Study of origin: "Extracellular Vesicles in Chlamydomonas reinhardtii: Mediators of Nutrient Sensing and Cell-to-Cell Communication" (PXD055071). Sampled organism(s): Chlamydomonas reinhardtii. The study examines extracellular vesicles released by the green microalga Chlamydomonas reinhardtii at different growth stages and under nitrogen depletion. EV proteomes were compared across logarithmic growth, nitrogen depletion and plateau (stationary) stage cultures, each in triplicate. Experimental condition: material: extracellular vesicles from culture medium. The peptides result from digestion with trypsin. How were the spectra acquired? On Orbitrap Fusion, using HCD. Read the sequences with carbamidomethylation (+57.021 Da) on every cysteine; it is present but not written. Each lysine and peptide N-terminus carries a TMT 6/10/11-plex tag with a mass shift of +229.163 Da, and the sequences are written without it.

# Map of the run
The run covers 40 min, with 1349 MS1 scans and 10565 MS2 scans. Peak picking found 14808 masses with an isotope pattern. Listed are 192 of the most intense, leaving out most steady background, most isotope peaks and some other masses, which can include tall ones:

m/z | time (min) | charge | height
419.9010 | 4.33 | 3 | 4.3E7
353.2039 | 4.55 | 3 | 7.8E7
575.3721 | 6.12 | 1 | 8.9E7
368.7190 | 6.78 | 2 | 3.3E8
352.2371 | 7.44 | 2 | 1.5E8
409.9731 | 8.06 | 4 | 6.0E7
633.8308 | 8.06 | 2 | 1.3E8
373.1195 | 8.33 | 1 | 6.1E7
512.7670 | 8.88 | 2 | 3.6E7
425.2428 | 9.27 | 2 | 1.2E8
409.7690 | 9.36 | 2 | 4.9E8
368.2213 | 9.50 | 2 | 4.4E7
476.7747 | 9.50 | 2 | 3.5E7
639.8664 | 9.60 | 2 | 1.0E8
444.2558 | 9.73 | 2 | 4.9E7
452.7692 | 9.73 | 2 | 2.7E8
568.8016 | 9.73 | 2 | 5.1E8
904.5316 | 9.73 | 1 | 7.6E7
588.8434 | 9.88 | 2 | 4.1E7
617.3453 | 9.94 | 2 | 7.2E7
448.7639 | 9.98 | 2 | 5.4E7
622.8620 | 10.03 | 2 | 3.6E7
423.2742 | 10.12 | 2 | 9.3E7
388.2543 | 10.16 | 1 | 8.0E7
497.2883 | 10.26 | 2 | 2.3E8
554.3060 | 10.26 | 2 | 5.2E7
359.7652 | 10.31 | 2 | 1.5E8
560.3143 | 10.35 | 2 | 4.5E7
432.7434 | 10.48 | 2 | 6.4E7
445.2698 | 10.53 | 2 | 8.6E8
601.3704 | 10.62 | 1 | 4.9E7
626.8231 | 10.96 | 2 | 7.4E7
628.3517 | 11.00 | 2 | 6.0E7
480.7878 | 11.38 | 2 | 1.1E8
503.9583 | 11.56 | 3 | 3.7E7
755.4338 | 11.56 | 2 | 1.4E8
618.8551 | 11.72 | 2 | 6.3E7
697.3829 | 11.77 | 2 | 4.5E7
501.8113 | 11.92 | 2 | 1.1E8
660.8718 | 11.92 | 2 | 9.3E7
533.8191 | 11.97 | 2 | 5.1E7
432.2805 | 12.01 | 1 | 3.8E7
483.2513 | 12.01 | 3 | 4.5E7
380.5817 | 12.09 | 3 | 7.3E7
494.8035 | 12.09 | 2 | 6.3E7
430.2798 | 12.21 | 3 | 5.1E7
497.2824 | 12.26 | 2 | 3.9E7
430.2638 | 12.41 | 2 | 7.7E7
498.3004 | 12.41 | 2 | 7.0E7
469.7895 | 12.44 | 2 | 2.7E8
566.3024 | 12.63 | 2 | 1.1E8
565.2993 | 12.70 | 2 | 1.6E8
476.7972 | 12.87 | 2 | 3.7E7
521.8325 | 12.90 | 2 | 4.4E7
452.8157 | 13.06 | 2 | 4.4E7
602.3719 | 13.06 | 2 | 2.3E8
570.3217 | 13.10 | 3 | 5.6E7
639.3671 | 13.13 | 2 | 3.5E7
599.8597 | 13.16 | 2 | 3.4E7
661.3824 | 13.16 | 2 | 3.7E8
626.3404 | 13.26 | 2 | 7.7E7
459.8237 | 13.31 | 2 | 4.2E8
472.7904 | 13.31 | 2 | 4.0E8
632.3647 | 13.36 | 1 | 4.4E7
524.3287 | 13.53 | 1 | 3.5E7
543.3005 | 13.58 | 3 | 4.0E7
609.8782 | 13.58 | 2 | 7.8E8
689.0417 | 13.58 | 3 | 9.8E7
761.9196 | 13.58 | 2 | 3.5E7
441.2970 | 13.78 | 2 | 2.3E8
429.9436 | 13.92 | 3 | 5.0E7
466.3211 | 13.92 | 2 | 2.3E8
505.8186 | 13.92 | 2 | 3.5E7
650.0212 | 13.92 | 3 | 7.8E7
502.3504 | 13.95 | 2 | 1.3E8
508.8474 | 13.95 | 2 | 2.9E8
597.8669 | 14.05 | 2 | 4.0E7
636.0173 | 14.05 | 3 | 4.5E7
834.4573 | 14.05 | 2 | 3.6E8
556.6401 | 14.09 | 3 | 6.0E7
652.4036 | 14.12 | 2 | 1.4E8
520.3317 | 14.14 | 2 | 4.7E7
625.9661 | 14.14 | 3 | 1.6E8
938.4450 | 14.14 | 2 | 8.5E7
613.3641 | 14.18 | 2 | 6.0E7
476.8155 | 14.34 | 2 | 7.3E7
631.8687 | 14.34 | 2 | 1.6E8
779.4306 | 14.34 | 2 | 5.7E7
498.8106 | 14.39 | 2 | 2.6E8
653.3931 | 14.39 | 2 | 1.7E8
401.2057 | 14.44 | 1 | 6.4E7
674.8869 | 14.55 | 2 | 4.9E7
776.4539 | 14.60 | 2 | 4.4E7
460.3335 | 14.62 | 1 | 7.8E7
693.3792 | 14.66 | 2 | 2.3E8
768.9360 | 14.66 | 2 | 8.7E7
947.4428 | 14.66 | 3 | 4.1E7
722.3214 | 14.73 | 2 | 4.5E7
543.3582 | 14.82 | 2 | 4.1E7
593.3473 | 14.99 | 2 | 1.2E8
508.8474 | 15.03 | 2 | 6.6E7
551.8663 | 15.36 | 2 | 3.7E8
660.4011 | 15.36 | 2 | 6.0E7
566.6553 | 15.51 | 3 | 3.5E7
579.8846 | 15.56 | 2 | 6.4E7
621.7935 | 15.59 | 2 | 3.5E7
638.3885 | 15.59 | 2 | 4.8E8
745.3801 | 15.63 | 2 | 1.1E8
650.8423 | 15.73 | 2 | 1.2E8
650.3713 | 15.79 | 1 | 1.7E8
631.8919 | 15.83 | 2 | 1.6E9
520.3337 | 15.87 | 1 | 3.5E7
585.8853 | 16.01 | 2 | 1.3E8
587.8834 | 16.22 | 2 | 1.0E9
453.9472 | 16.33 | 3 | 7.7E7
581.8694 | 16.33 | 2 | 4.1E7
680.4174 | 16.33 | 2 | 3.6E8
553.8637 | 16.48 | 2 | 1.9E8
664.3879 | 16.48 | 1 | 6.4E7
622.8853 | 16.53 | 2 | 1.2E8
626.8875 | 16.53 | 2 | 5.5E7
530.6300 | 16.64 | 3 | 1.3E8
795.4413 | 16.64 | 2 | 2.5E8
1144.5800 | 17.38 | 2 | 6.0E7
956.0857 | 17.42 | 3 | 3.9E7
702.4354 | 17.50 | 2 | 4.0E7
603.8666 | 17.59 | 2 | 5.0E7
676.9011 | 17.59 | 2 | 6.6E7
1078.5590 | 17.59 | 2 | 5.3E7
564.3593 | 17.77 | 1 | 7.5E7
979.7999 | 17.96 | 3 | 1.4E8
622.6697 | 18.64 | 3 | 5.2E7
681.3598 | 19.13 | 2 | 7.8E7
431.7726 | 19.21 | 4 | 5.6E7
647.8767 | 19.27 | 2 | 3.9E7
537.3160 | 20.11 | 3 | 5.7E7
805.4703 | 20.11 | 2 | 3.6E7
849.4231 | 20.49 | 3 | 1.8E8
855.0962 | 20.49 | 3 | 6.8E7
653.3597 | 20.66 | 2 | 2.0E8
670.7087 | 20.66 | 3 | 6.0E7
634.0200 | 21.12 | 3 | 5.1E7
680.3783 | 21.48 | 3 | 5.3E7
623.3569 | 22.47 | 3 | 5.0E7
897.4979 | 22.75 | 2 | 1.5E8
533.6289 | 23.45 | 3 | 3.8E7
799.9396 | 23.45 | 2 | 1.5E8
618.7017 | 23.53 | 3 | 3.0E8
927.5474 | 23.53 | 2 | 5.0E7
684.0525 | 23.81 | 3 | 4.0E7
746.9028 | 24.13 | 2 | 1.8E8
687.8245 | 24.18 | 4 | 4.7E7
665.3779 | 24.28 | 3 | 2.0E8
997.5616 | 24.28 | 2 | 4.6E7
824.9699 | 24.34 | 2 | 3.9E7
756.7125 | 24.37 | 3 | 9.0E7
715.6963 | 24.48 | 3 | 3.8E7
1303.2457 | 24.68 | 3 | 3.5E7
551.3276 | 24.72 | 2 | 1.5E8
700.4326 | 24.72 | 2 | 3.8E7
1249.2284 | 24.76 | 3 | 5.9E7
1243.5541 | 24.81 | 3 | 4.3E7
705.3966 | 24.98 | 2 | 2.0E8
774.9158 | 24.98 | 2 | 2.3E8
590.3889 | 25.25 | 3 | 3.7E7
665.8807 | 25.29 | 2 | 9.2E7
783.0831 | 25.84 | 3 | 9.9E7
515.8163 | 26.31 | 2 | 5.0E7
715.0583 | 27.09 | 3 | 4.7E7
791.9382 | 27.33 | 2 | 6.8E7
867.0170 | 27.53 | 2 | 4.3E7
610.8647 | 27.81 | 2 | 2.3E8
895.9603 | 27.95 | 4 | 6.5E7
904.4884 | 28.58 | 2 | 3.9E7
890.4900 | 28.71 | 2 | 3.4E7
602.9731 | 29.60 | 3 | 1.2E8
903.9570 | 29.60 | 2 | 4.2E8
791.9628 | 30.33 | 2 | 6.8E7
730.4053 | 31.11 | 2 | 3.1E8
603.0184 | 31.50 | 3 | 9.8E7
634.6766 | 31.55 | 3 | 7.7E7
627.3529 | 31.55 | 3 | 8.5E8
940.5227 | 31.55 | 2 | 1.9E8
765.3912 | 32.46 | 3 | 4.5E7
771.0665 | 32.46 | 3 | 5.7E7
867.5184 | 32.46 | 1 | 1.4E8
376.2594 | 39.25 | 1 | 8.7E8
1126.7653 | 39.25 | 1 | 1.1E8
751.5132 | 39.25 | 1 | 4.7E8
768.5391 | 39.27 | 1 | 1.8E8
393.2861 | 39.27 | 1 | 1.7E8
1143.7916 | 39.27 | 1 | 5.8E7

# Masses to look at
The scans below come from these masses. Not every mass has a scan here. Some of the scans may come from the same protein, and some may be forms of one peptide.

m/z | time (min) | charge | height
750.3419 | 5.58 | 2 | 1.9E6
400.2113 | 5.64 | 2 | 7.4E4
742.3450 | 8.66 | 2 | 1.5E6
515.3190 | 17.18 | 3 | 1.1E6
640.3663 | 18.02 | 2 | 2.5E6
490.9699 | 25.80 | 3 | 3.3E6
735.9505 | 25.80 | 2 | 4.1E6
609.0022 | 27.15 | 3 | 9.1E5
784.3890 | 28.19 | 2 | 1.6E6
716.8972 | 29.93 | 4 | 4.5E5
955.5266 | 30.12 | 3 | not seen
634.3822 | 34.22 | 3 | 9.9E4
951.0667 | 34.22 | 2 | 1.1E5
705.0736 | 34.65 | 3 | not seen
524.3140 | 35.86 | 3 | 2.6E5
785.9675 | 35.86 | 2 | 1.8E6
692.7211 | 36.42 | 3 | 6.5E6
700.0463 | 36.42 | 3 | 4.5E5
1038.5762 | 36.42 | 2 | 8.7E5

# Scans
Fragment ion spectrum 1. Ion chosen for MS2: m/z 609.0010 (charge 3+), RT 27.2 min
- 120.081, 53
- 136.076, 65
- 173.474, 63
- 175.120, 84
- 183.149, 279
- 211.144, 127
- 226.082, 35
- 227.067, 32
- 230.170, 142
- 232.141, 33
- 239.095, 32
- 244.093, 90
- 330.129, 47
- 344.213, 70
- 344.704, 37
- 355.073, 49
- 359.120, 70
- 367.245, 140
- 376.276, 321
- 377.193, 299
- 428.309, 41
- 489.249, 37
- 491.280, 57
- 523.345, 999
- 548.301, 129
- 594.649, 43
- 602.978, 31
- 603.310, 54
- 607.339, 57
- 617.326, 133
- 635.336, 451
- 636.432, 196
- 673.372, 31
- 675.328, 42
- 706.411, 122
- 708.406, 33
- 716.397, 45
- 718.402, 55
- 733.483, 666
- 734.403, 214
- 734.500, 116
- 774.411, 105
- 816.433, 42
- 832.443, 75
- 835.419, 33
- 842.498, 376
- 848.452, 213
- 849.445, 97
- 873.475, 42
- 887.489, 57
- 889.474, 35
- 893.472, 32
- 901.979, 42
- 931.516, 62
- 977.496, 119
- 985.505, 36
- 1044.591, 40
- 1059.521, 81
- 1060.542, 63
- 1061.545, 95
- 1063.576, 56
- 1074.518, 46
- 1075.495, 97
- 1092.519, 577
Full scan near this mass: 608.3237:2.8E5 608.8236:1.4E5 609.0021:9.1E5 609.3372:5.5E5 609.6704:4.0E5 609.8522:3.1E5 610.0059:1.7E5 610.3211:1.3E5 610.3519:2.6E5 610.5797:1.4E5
Annotated peaks:
- y1 +K, 376.276
- y2 +F, 523.345
- y3 +I, 636.432
- y4 +P, 733.483
- y4^2, 367.245
- b1 +N, 344.213
- b2 +F, 491.280
- b3 +G, 548.301
- b4 +S, 635.336
- b5 +V, 734.403
- b6 +N, 848.452
- b7 +E, 977.496
- b8 +D, 1092.519
- b4-H2O, 617.326
- b5-H2O, 716.397
- b8-H2O, 1074.518
- b8-NH3, 1075.495
- a4, 607.339
- a5, 706.411
- int. PI-CO, 183.149
- int. PI, 211.144
- int. NE-H2O, 226.082
- int. NE, 244.093
- int. NED, 359.120
- imm(F), 120.081
- cleaved tag, 230.170
Ranked matches:
1) NFGSVNEDPIFK - confident, 99%

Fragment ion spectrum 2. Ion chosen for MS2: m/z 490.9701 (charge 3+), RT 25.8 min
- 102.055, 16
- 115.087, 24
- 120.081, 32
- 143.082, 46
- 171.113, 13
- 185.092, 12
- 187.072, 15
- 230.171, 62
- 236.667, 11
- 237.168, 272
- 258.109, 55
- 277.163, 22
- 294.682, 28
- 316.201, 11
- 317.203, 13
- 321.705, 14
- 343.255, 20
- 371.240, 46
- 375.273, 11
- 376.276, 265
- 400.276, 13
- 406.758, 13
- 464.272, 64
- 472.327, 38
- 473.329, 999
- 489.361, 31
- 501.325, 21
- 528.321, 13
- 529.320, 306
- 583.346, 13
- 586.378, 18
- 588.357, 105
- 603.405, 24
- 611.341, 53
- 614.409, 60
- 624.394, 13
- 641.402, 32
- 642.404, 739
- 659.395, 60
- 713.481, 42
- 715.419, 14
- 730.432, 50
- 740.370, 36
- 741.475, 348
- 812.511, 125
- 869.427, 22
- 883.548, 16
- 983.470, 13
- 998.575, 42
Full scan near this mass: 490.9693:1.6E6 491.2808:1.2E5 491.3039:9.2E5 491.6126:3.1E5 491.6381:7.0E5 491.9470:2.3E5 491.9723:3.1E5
Annotated peaks:
- y1 +K, 376.276
- y2 +P, 473.329
- y2^2, 237.168
- y3 +D, 588.357
- y3^2, 294.682
- y4 +A, 659.395
- y5 +A, 730.432
- b1 +L, 343.255
- b2 +G, 400.276
- b3 +E, 529.320
- b4 +L, 642.404
- b5 +V, 741.475
- b6 +A, 812.511
- b7 +A, 883.548
- b8 +D, 998.575
- b4-H2O, 624.394
- a3, 501.325
- a4, 614.409
- a5, 713.481
- int. AA-CO, 115.087
- int. AA, 143.082
- int. VA, 171.113
- int. GE, 187.072
- int. AAD, 258.109
- imm(E), 102.055
- cleaved tag, 230.171
Ranked matches:
1) LGELVAADPK - confident, 99%

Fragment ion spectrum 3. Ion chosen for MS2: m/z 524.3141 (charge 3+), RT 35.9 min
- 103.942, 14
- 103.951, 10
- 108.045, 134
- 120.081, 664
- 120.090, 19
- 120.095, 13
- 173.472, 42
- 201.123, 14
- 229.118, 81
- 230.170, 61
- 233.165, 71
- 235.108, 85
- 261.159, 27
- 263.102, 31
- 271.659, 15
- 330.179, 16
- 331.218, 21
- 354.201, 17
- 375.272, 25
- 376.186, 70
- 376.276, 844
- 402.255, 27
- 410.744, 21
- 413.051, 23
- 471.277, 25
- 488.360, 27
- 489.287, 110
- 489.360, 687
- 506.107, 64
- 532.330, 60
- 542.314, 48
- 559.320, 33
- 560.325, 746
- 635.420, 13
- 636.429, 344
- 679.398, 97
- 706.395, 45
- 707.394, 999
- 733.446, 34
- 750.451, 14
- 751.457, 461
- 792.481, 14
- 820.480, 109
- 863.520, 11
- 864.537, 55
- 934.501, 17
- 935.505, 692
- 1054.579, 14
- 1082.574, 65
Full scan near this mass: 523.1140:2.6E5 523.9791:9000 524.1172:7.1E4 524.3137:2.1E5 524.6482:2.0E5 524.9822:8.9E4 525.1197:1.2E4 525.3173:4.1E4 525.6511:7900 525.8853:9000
Annotated peaks:
- y1 +K, 376.276
- y2 +L, 489.360
- y3 +F, 636.429
- y4 +D, 751.457
- y5 +L, 864.537
- b1 +T, 331.218
- b2 +A, 402.255
- b3 +S, 489.287
- b4 +A, 560.325
- b5 +F, 707.394
- b6 +L, 820.480
- b7 +D, 935.505
- b8 +F, 1082.574
- y4-H2O, 733.446
- b3-H2O, 471.277
- b4-H2O, 542.314
- a4, 532.330
- a5, 679.398
- a6, 792.481
- a8, 1054.579
- int. LD-CO, 201.123
- int. LD, 229.118
- int. FL-CO, 233.165
- int. DF-CO, 235.108
- int. FL, 261.159
- int. DF, 263.102
- int. FLD, 376.186
- imm(F), 120.081
- cleaved tag, 230.170
Ranked matches:
1) TASAFLDFLK - confident, 99%

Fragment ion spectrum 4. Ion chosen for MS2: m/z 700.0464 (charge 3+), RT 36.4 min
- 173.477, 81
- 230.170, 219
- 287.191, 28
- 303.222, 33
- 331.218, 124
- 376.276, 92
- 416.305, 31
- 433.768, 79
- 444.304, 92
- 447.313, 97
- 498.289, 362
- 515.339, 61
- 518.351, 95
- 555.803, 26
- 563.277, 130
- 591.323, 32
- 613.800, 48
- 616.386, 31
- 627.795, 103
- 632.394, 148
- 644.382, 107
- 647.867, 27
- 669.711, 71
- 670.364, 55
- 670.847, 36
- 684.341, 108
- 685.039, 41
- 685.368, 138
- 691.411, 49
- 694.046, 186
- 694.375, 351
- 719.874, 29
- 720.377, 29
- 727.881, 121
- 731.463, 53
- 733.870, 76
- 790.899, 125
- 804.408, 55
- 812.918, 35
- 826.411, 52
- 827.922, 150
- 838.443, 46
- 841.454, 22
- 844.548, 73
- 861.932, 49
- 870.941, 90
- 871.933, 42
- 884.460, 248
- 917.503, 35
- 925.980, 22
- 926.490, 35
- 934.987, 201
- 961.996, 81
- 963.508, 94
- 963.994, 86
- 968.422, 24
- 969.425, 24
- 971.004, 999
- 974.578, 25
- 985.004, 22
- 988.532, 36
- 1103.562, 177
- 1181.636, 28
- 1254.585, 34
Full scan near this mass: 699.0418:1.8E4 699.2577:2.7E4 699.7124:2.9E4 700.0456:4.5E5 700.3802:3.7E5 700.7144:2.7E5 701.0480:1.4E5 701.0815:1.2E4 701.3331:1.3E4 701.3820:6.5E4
Annotated peaks:
- y1 +K, 376.276
- y2 +A, 447.313
- y3 +A, 518.351
- y4 +N, 632.394
- y5 +V, 731.463
- y6 +L, 844.548
- y7^2 +E(na), 498.289
- y8^2 +D, 555.803
- y9 +A, 1181.636
- y9^2, 591.323
- y10^2 +L, 647.867
- y11^2 +C, 727.881
- y13^2 +AE, 827.922
- y14^2 +I, 884.460
- b1 +T, 331.218
- b2 +I, 444.304
- b3 +A, 515.339
- b4 +E, 644.382
- b5 +C, 804.408
- b6 +L, 917.503
- b7 +A, 988.532
- b8 +D, 1103.562
- b9 +E(na), 1254.585
- a1, 303.222
- a2, 416.305
- a4, 616.386
- p-H2O^3, 694.046
- p-NH3^3, 694.375
- cleaved tag, 230.170
Ranked matches:
1) TIAECLADELVNAAK plus a sodium ion in place of a proton (+21.982 Da), site not determined - probable, 90%

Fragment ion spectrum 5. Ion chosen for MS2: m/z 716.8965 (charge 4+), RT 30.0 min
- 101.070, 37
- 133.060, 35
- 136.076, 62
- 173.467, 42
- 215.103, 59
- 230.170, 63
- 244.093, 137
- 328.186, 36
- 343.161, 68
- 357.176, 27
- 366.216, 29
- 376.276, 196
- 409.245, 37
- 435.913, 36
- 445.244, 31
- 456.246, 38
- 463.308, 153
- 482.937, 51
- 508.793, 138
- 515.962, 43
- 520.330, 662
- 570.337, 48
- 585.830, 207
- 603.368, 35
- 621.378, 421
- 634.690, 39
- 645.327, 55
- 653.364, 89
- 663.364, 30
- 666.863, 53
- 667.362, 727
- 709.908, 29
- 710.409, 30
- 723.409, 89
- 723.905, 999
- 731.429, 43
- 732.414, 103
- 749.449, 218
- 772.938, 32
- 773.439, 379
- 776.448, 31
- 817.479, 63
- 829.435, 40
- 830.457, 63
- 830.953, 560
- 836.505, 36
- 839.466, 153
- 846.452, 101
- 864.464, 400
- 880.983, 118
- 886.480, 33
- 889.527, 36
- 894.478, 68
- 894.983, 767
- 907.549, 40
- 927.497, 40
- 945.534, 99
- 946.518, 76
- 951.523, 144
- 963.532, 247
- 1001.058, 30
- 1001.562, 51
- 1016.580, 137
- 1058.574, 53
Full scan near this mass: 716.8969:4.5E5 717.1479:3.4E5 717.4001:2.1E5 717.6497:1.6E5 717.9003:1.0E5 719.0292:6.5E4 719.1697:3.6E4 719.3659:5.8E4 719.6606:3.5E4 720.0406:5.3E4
Annotated peaks:
- y1 +K, 376.276
- y2 +S, 463.308
- y3 +G, 520.330
- y4 +T, 621.378
- y6 +DQ, 864.464
- y7 +V, 963.532
- b3 +KDD, 817.479
- b3^2, 409.245
- b4 +Q, 945.534
- b5 +A, 1016.580
- b5^2, 508.793
- b7^2 +PG, 585.830
- b8^2 +Y, 667.362
- b9^2 +L, 723.905
- b10^2 +V, 773.439
- b11^2 +D, 830.953
- b12^2 +Q, 894.983
- b13^2 +I, 951.523
- b14^2 +V, 1001.058
- b15^2 +D, 1058.574
- y4-H2O, 603.368
- y5-H2O, 731.429
- y5-NH3, 732.414
- y5-H2O^2, 366.216
- y6-H2O, 846.452
- int. VD, 215.103
- int. DQ, 244.093
- int. LVD, 328.186
- int. VDQ, 343.161
- int. DQI, 357.176
- int. LVDQ, 456.246
- int. PGYLVD, 645.327
- imm(Q), 101.070
- imm(Y), 136.076
- cleaved tag, 230.170
- b14^2 iso1, 1001.562
Ranked matches:
1) KDDQAPGYLVDQIVDQTGSK - confident, 99%

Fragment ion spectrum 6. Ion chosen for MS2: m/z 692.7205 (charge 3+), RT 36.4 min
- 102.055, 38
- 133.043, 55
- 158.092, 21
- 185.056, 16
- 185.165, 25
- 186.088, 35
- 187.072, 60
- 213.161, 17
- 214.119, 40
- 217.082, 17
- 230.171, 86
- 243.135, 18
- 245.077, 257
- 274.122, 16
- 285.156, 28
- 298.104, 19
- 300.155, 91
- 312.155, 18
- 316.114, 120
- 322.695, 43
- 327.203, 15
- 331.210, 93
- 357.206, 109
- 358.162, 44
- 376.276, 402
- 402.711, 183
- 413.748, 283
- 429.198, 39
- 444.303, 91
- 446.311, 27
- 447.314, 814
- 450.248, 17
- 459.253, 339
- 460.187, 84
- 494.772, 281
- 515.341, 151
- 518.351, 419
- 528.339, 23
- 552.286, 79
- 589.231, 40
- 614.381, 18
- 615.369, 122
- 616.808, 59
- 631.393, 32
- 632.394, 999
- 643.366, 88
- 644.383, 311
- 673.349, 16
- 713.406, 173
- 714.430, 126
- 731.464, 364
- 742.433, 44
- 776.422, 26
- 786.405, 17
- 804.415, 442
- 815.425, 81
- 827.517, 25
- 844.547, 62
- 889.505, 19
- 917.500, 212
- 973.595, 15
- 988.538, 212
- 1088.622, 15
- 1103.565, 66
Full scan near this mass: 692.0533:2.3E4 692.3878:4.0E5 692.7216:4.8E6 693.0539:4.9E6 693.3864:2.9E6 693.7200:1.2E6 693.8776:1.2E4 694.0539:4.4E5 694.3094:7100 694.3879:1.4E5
Against scan 4, the neutral mass is about 21.98 Da lighter. The peaks in common include scan 4's b7, b8, y1, y2, y3, y4, y5 and y6.
Annotated peaks:
- y1 +K, 376.276
- y2 +A, 447.314
- y3 +A, 518.351
- y4 +N, 632.394
- y5 +V, 731.464
- y6 +L, 844.547
- y7 +E, 973.595
- y8 +D, 1088.622
- b2 +TI, 444.303
- b3 +A, 515.341
- b4 +E, 644.383
- b5 +C, 804.415
- b6 +L, 917.500
- b7 +A, 988.538
- b8 +D, 1103.565
- y4-H2O, 614.381
- y4-NH3, 615.369
- y6-NH3, 827.517
- b5-H2O, 786.405
- a5, 776.422
- a6, 889.505
- int. NA-CO, 158.092
- int. LV-CO, 185.165
- int. NA, 186.088
- int. AD, 187.072
- int. LV, 213.161
- int. VN, 214.119
- int. DE-CO, 217.082
- int. EL, 243.135
- int. DE, 245.077
- int. CL, 274.122
- int. VNA, 285.156
- int. ADE-H2O, 298.104
- int. LAD, 300.155
- int. ADE, 316.114
- int. LVN, 327.203
- int. DEL, 358.162
- int. LADE, 429.198
- int. CLAD, 460.187
- imm(E), 102.055
- imm(C(cam)), 133.043
- cleaved tag, 230.171
Ranked matches:
1) TIAECLADELVNAAK - confident, 99%

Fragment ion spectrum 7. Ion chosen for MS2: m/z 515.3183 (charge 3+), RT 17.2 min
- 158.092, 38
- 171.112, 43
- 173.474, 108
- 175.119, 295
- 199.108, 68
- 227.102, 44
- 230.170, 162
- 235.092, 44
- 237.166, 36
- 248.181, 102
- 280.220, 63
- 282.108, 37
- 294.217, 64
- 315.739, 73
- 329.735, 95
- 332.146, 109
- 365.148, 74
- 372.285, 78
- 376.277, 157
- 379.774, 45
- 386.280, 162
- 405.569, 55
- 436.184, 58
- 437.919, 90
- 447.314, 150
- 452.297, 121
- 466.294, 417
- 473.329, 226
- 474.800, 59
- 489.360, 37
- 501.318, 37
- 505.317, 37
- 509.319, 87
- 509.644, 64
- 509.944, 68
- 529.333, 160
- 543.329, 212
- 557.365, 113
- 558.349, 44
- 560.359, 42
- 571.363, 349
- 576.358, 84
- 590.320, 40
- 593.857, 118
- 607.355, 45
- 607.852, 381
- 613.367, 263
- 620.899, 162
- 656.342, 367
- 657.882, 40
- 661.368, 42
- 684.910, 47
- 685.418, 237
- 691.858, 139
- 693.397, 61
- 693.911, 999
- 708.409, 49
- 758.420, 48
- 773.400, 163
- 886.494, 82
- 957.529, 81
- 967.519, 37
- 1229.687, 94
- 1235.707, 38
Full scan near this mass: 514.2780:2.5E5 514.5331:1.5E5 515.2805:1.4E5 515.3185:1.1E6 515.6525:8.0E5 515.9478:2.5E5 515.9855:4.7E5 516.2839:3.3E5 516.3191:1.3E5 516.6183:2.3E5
Annotated peaks:
- y1 +R, 175.119
- y5, 613.367
- y6 +C, 773.400
- y8 +AL, 957.529
- b1^2 +K, 294.217
- b2^2 +A, 329.735
- b3^2 +L, 386.280
- b4^2 +C, 466.294
- b6^2 +PI, 571.363
- b7^2 +V, 620.899
- b8^2 +E, 685.418
- y1-NH3, 158.092
- p-H2O^3, 509.319
- p-NH3^3, 509.644
- cleaved tag, 230.170
Ranked matches:
1) KALCPIVER - confident, 99%

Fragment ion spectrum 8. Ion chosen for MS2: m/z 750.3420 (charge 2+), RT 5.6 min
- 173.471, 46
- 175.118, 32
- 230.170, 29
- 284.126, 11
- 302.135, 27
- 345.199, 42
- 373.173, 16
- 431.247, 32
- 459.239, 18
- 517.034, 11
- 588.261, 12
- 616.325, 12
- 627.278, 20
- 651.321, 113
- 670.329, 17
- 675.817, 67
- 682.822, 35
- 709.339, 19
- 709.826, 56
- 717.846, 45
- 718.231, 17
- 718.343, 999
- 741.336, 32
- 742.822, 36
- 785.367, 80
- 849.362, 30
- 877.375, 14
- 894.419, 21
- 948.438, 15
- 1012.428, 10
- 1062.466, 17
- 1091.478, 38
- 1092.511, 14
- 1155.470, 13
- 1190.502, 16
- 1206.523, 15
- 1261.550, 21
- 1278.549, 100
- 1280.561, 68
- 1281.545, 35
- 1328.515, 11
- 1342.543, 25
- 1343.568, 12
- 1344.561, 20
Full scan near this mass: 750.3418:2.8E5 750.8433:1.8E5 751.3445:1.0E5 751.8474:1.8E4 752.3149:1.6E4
Annotated peaks:
- y1 +R, 175.118
- y5, 651.321
- y7 +QD, 894.419
- y9 +NM(ox), 1155.470
- b1 +D, 345.199
- b2 +N, 459.239
- b5 +M(ox)QD, 849.362
- b6 +Y, 1012.428
- y7-NH3, 877.375
- b3-H2O, 588.261
- b5-CH4SO, 785.367
- b7-CH4SO, 1062.466
- a2, 431.247
- p-CH4SO^2, 718.343
- p-H2O^2, 741.336
- cleaved tag, 230.170
Ranked matches:
1) DNM(ox)QDYNQAR - confident, 99%

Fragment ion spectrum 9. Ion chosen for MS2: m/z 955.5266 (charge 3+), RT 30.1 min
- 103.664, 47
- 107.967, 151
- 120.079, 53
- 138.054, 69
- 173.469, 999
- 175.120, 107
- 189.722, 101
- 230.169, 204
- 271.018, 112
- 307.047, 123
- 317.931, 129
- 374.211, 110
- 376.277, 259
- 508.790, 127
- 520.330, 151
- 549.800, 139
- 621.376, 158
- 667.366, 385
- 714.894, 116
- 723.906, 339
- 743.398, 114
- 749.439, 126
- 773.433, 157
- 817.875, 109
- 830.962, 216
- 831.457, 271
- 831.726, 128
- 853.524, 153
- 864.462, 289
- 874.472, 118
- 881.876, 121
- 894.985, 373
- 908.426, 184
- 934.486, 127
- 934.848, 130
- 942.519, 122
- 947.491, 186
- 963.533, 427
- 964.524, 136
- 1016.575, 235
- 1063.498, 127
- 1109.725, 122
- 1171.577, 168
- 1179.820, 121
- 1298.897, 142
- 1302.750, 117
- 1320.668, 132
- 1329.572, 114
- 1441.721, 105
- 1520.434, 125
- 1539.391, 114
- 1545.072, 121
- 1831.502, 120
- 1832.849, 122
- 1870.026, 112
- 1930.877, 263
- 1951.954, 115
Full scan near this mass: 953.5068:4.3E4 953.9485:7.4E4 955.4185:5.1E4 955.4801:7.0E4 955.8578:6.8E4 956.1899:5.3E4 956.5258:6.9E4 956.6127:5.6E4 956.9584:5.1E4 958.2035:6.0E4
Same neutral mass as scan 5, at another charge and at about the same time. Recurring here: that scan's b10^2, b11^2, b12^2, y1, y3, y4, y6 and y7.
Annotated peaks:
- y1 +K, 376.277
- y3 +GS, 520.330
- y4 +T, 621.376
- y5 +Q, 749.439
- y6 +D, 864.462
- y7 +V, 963.533
- b5, 1016.575
- b5^2, 508.790
- b8^2 +PGY, 667.366
- b9^2 +L, 723.906
- b10^2 +V, 773.433
- b11^2 +D, 830.962
- b12^2 +Q, 894.985
- b9-H2O^2, 714.894
- b13-H2O^2, 942.519
- cleaved tag, 230.169
- b11^2 iso1, 831.457
Ranked matches:
1) KDDQAPGYLVDQIVDQTGSK - confident, 99%

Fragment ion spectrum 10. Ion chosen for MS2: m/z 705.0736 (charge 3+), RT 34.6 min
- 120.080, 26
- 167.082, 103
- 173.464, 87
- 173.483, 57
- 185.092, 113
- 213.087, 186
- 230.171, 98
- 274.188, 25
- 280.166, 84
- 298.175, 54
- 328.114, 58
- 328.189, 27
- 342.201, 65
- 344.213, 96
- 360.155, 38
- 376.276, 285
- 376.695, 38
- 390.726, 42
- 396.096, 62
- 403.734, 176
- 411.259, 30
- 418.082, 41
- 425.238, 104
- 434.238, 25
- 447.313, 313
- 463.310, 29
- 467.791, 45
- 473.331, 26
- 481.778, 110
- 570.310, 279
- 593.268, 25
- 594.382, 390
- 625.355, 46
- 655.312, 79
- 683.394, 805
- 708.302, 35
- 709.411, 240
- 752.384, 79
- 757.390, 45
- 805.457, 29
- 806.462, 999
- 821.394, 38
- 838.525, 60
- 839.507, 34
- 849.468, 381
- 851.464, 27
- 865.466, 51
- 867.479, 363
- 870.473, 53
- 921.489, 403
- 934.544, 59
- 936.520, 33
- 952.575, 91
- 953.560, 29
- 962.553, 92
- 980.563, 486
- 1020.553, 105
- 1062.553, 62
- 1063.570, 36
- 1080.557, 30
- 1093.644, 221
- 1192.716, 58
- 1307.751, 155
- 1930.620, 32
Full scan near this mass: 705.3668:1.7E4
Annotated peaks:
- y1 +K, 376.276
- y2 +A, 447.313
- y3 +F, 594.382
- y4 +D, 709.411
- y5 +P, 806.462
- y5^2, 403.734
- y6 +D, 921.489
- y7 +V, 1020.553
- b1 +N, 344.213
- b3 +PE, 570.310
- b4 +L, 683.394
- b6 +PS, 867.479
- b7 +L, 980.563
- b8 +L, 1093.644
- b9 +V, 1192.716
- b10 +D, 1307.751
- b6-H2O, 849.468
- b7-H2O, 962.553
- int. PS-H2O, 167.082
- int. PS, 185.092
- int. DP, 213.087
- int. LPS-H2O, 280.166
- int. LPS, 298.175
- int. DPD, 328.114
- int. LVD, 328.189
- int. PDF, 360.155
- int. LPSL, 411.259
- int. LVDP, 425.238
- int. PSLLVD, 625.355
- imm(F), 120.080
- cleaved tag, 230.171
Ranked matches:
1) NPELPSLLVDPDFAK - confident, 99%

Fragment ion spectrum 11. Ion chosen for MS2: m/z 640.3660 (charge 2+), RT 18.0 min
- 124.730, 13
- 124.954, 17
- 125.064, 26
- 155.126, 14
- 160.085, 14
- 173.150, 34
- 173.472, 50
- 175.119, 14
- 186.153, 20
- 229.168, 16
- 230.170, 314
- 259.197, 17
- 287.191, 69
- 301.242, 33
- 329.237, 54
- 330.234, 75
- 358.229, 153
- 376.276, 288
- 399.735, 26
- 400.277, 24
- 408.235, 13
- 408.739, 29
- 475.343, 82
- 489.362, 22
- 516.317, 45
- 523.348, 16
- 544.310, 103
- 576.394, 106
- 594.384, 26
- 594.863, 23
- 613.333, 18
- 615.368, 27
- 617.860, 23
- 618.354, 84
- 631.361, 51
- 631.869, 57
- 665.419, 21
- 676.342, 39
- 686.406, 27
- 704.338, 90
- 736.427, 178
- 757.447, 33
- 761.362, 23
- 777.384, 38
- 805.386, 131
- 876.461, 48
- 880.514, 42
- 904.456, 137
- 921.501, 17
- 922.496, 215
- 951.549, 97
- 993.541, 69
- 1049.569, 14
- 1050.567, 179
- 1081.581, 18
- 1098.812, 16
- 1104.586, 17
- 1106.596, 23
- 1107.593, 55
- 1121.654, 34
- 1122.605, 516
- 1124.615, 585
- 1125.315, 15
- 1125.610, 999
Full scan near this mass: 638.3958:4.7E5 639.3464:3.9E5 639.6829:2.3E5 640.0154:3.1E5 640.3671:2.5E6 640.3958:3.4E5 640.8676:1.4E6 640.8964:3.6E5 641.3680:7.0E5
Annotated peaks:
- y1 +K, 376.276
- y2 +V, 475.343
- y3 +T, 576.394
- y4 +C, 736.427
- y5 +W, 922.496
- y6 +A, 993.541
- b1 +G, 287.191
- b2 +A, 358.229
- b3 +W, 544.310
- b4 +C, 704.338
- b5 +T, 805.386
- b6 +V, 904.456
- a1, 259.197
- a2, 330.234
- a3, 516.317
- a4, 676.342
- a6, 876.461
- p-H2O^2, 631.361
- cleaved tag, 230.170
Ranked matches:
1) GAWCTVK - probable, 90%

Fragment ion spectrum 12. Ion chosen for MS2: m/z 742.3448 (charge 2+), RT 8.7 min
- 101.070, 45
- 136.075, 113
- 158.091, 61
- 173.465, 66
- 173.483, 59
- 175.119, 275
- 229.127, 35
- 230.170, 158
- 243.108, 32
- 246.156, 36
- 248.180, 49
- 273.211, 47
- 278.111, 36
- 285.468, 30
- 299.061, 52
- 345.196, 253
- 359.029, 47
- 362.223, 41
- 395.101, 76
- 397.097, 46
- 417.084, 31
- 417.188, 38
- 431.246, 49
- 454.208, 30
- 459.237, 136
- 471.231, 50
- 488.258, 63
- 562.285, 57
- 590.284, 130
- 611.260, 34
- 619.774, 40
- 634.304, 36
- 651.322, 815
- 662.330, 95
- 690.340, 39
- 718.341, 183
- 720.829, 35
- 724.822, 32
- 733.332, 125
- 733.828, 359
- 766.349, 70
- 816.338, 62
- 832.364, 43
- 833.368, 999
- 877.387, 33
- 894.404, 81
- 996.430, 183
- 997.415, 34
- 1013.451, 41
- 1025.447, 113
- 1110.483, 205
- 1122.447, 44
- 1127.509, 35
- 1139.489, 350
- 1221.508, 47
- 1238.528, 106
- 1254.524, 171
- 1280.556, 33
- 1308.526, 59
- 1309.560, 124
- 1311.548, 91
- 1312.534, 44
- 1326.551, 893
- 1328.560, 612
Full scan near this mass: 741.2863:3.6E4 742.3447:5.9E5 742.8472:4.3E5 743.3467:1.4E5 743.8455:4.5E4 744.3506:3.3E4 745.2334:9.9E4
Against scan 8, the neutral mass is about 15.99 Da lighter. Recurring here: scan 8's b1, b2, y1, y5 and y7. Shifted by that mass: scan 8's b5 to 833.368, b6 to 996.430, y9 to 1139.489.
Annotated peaks:
- y1 +R, 175.119
- y2 +A, 246.156
- y4 +NQ, 488.258
- y5 +Y, 651.322
- y6 +D, 766.349
- y7 +Q, 894.404
- y8 +M, 1025.447
- y9 +N, 1139.489
- b1 +D, 345.196
- b2 +N, 459.237
- b3 +M, 590.284
- b4 +Q, 718.341
- b5 +D, 833.368
- b6 +Y, 996.430
- b7 +N, 1110.483
- b8 +Q, 1238.528
- b9 +A, 1309.560
- y1-NH3, 158.091
- y2-NH3, 229.127
- y4-NH3, 471.231
- y7-NH3, 877.387
- b5-NH3, 816.338
- b8-NH3, 1221.508
- a2, 431.246
- a3, 562.285
- a4, 690.340
- p-H2O^2, 733.332
- p-NH3^2, 733.828
- int. NQ, 243.108
- imm(Q), 101.070
- imm(Y), 136.075
- cleaved tag, 230.170
Ranked matches:
1) DNMQDYNQAR - confident, 99%

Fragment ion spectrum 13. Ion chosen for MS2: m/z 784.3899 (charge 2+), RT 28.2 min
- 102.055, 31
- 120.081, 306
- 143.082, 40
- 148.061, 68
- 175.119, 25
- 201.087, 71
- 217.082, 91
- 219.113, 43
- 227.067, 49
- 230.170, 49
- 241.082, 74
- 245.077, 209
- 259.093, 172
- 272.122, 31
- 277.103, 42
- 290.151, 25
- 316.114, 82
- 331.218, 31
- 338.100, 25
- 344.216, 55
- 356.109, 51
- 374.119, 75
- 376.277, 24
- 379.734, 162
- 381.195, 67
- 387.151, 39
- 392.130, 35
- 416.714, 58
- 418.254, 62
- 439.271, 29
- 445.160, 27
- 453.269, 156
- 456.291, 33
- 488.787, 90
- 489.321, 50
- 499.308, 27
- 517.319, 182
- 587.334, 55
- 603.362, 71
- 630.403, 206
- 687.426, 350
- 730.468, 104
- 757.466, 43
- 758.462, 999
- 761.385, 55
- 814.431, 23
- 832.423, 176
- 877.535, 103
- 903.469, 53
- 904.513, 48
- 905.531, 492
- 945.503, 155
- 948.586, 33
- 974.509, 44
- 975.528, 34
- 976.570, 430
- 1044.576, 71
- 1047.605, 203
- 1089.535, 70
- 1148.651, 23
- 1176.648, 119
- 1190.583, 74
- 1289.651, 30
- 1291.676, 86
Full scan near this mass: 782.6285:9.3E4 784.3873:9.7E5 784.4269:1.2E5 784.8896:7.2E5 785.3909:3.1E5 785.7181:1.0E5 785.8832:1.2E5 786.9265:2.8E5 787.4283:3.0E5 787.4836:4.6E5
Annotated peaks:
- y1 +E, 148.061
- y2 +E, 277.103
- y3 +D, 392.130
- b1 +T, 331.218
- b2 +S, 418.254
- b3 +V, 517.319
- b4 +L, 630.403
- b5 +G, 687.426
- b6 +A, 758.462
- b7 +F, 905.531
- b8 +A, 976.570
- b9 +A, 1047.605
- b10 +E, 1176.648
- b11 +D, 1291.676
- y2-H2O, 259.093
- y3-H2O, 374.119
- b3-H2O, 499.308
- a3, 489.321
- a6, 730.468
- a7, 877.535
- a10, 1148.651
- int. AA, 143.082
- int. AE, 201.087
- int. ED-CO, 217.082
- int. AF, 219.113
- int. ED-H2O, 227.067
- int. ED, 245.077
- int. AAE, 272.122
- int. AFA, 290.151
- int. AED, 316.114
- int. AAED, 387.151
- int. AEDE, 445.160
- imm(E), 102.055
- imm(F), 120.081
- cleaved tag, 230.170
Ranked matches:
1) TSVLGAFAAEDEE - confident, 99%

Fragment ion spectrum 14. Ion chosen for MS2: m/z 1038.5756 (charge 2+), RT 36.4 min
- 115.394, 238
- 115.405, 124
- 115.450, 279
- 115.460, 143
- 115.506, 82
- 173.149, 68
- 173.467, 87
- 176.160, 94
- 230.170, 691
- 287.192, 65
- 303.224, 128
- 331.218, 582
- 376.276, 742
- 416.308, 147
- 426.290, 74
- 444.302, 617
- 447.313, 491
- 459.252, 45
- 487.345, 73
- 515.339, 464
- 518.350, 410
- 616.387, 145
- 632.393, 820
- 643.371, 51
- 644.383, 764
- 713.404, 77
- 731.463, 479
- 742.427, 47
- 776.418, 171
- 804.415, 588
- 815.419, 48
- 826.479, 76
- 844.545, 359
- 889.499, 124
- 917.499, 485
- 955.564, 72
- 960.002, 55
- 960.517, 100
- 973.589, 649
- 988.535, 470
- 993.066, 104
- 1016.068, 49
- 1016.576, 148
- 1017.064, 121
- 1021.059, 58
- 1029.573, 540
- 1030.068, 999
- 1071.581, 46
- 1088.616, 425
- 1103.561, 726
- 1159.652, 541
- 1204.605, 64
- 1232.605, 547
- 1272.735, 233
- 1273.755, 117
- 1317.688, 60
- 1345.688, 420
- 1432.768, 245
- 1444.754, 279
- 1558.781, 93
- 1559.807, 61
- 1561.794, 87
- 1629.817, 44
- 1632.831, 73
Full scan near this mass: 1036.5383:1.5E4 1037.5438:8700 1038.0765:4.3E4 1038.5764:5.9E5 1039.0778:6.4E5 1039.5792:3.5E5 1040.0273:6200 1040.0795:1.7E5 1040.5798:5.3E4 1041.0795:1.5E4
The same neutral mass as scan 6, in a different charge state and at about the same time. The peaks in common include that scan's y1, y2, y3, y4, y5, y6, y7 and y8.
Annotated peaks:
- y1 +K, 376.276
- y2 +A, 447.313
- y3 +A, 518.350
- y4 +N, 632.393
- y5 +V, 731.463
- y6 +L, 844.545
- y7 +E, 973.589
- y8 +D, 1088.616
- y9 +A, 1159.652
- y10 +L, 1272.735
- y11 +C, 1432.768
- b1 +T, 331.218
- b2 +I, 444.302
- b3 +A, 515.339
- b4 +E, 644.383
- b5 +C, 804.415
- b6 +L, 917.499
- b7 +A, 988.535
- b8 +D, 1103.561
- b9 +E, 1232.605
- b10 +L, 1345.688
- b11 +V, 1444.754
- y8-NH3, 1071.581
- b2-H2O, 426.290
- a1, 303.224
- a2, 416.308
- a3, 487.345
- a4, 616.387
- a5, 776.418
- a6, 889.499
- a9, 1204.605
- a10, 1317.688
- p-H2O^2, 1029.573
- p-NH3^2, 1030.068
- cleaved tag, 230.170
Ranked matches:
1) TIAECLADELVNAAK - confident, 99%

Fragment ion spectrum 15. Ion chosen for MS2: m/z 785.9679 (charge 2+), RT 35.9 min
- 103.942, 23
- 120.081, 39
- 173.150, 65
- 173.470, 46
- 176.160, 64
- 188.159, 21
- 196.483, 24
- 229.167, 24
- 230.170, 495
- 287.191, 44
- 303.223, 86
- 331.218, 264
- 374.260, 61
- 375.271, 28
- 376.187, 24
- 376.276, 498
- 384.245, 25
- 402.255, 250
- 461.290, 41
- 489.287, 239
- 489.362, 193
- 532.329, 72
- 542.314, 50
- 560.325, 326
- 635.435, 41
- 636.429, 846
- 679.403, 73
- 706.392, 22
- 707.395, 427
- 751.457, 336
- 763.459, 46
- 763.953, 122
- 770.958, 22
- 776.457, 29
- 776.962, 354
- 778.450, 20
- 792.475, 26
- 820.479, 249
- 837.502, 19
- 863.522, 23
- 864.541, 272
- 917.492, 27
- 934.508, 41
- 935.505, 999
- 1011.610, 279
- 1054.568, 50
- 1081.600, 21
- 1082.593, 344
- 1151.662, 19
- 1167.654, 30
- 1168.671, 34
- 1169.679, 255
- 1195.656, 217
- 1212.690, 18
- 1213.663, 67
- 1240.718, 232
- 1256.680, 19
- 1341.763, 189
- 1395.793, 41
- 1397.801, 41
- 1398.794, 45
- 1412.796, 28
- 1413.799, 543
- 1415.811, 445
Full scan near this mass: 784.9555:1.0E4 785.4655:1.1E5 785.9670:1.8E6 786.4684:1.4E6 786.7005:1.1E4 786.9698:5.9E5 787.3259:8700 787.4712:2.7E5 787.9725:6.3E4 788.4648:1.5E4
The same neutral mass as scan 3, in a different charge state and at about the same time. The peaks in common include scan 3's b5, b6, b7, y1, y2, y3, y4 and y5.
Annotated peaks:
- y1 +K, 376.276
- y2 +L, 489.362
- y3 +F, 636.429
- y4 +D, 751.457
- y5 +L, 864.541
- y6 +F, 1011.610
- y8 +SA, 1169.679
- y9 +A, 1240.718
- b1 +T, 331.218
- b2 +A, 402.255
- b3 +S, 489.287
- b4 +A, 560.325
- b5 +F, 707.395
- b6 +L, 820.479
- b7 +D, 935.505
- b9 +FL, 1195.656
- y8-H2O, 1151.662
- b2-H2O, 384.245
- b4-H2O, 542.314
- b7-H2O, 917.492
- a1, 303.223
- a2, 374.260
- a3, 461.290
- a4, 532.329
- a5, 679.403
- p-H2O^2, 776.962
- int. FLD, 376.187
- imm(F), 120.081
- cleaved tag, 230.170
Ranked matches:
1) TASAFLDFLK - confident, 99%

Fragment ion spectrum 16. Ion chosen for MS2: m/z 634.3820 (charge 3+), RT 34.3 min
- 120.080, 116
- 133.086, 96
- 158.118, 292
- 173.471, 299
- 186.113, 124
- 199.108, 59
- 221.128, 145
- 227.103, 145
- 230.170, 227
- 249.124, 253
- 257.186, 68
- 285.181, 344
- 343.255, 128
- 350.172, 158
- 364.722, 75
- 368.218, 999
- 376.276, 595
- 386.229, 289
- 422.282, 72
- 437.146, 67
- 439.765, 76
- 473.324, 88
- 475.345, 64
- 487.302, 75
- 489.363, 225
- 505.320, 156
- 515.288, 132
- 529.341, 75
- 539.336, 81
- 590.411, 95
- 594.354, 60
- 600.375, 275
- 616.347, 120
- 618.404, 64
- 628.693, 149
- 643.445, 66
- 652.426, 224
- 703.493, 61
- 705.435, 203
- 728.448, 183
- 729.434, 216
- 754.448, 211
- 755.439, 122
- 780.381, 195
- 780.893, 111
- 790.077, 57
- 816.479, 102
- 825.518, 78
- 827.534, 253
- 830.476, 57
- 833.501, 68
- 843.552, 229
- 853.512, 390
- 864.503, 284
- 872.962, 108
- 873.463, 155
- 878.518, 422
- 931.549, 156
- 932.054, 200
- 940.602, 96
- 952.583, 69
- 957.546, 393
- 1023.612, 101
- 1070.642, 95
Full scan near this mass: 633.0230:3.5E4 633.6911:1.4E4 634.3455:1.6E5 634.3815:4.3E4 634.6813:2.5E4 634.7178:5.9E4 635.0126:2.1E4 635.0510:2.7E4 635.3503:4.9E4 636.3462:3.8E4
Annotated peaks:
- y1 +K, 376.276
- y2 +L, 489.363
- y3 +Y, 652.426
- y5 +PE, 878.518
- y5^2, 439.765
- b1 +L, 343.255
- b2 +W, 529.341
- b3 +A, 600.375
- b5 +PG, 754.448
- b6 +V, 853.512
- b7 +V, 952.583
- b8 +A, 1023.612
- y6-H2O, 931.549
- y9-NH3^2, 594.354
- a6, 825.518
- cleaved tag, 230.170
Ranked matches:
1) LWAPGVVAPEYLK - confident, 99%

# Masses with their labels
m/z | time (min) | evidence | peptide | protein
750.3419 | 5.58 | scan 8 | DNM(ox)QDYNQAR | protein disulfide-isomerase (A8HQT1)
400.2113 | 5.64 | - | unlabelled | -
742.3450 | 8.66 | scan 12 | DNMQDYNQAR | protein disulfide-isomerase (A8HQT1)
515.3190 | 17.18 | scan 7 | KALCPIVER | Small ribosomal subunit protein uS7 domain-containing protein (A0A2K3DQA6)
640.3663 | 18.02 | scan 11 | GAWCTVK | CUB domain-containing protein (A0A2K3E1H0)
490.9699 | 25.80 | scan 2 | LGELVAADPK | protein disulfide-isomerase (A8HQT1)
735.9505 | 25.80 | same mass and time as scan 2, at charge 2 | LGELVAADPK | protein disulfide-isomerase (A8HQT1)
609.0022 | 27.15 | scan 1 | NFGSVNEDPIFK | LhcI-3
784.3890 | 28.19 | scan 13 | TSVLGAFAAEDEE | protein disulfide-isomerase (A8HQT1)
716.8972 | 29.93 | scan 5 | KDDQAPGYLVDQIVDQTGSK | 6-phosphogluconate dehydrogenase, decarboxylating (A8J5F7)
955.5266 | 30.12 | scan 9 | KDDQAPGYLVDQIVDQTGSK | 6-phosphogluconate dehydrogenase, decarboxylating (A8J5F7)
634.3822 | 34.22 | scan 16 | LWAPGVVAPEYLK | LhcI-3
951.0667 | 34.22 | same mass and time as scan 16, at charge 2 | LWAPGVVAPEYLK | LhcI-3
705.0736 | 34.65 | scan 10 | NPELPSLLVDPDFAK | 6-phosphogluconate dehydrogenase, decarboxylating (A8J5F7)
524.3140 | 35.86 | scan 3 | TASAFLDFLK | protein disulfide-isomerase (A8HQT1)
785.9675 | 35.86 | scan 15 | TASAFLDFLK | protein disulfide-isomerase (A8HQT1)
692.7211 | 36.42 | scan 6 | TIAECLADELVNAAK | Small ribosomal subunit protein uS7 domain-containing protein (A0A2K3DQA6)
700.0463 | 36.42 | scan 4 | TIAECLADELVNAAK with a sodium ion in place of a proton (+21.982 Da) (unlocalised) | Small ribosomal subunit protein uS7 domain-containing protein (A0A2K3DQA6)
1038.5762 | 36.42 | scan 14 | TIAECLADELVNAAK | Small ribosomal subunit protein uS7 domain-containing protein (A0A2K3DQA6)

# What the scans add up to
- Scans 1 and 16: 2 peptides of Chlorophyll a-b binding protein, chloroplastic (LhcI-3, Q75VY8). These scans cover residues 34-46 and 142-153 of its 257 residues.
- Scans 2, 3, 8, 12, 13 and 15: 4 peptides of protein disulfide-isomerase (CHLRE_01g033550v5, A8HQT1). These scans cover residues 74-83, 125-144 and 242-254 of its 254 residues.
- Scans 4, 6, 7 and 14: 2 peptides of Small ribosomal subunit protein uS7 domain-containing protein (CHLRE_06g290950v5, A0A2K3DQA6). These scans cover residues 52-60 and 157-171 of its 193 residues.
- Scans 5, 9 and 10: 2 peptides of 6-phosphogluconate dehydrogenase, decarboxylating (CHLRE_12g526800v5, A8J5F7). These scans cover residues 321-340 and 464-478 of its 566 residues.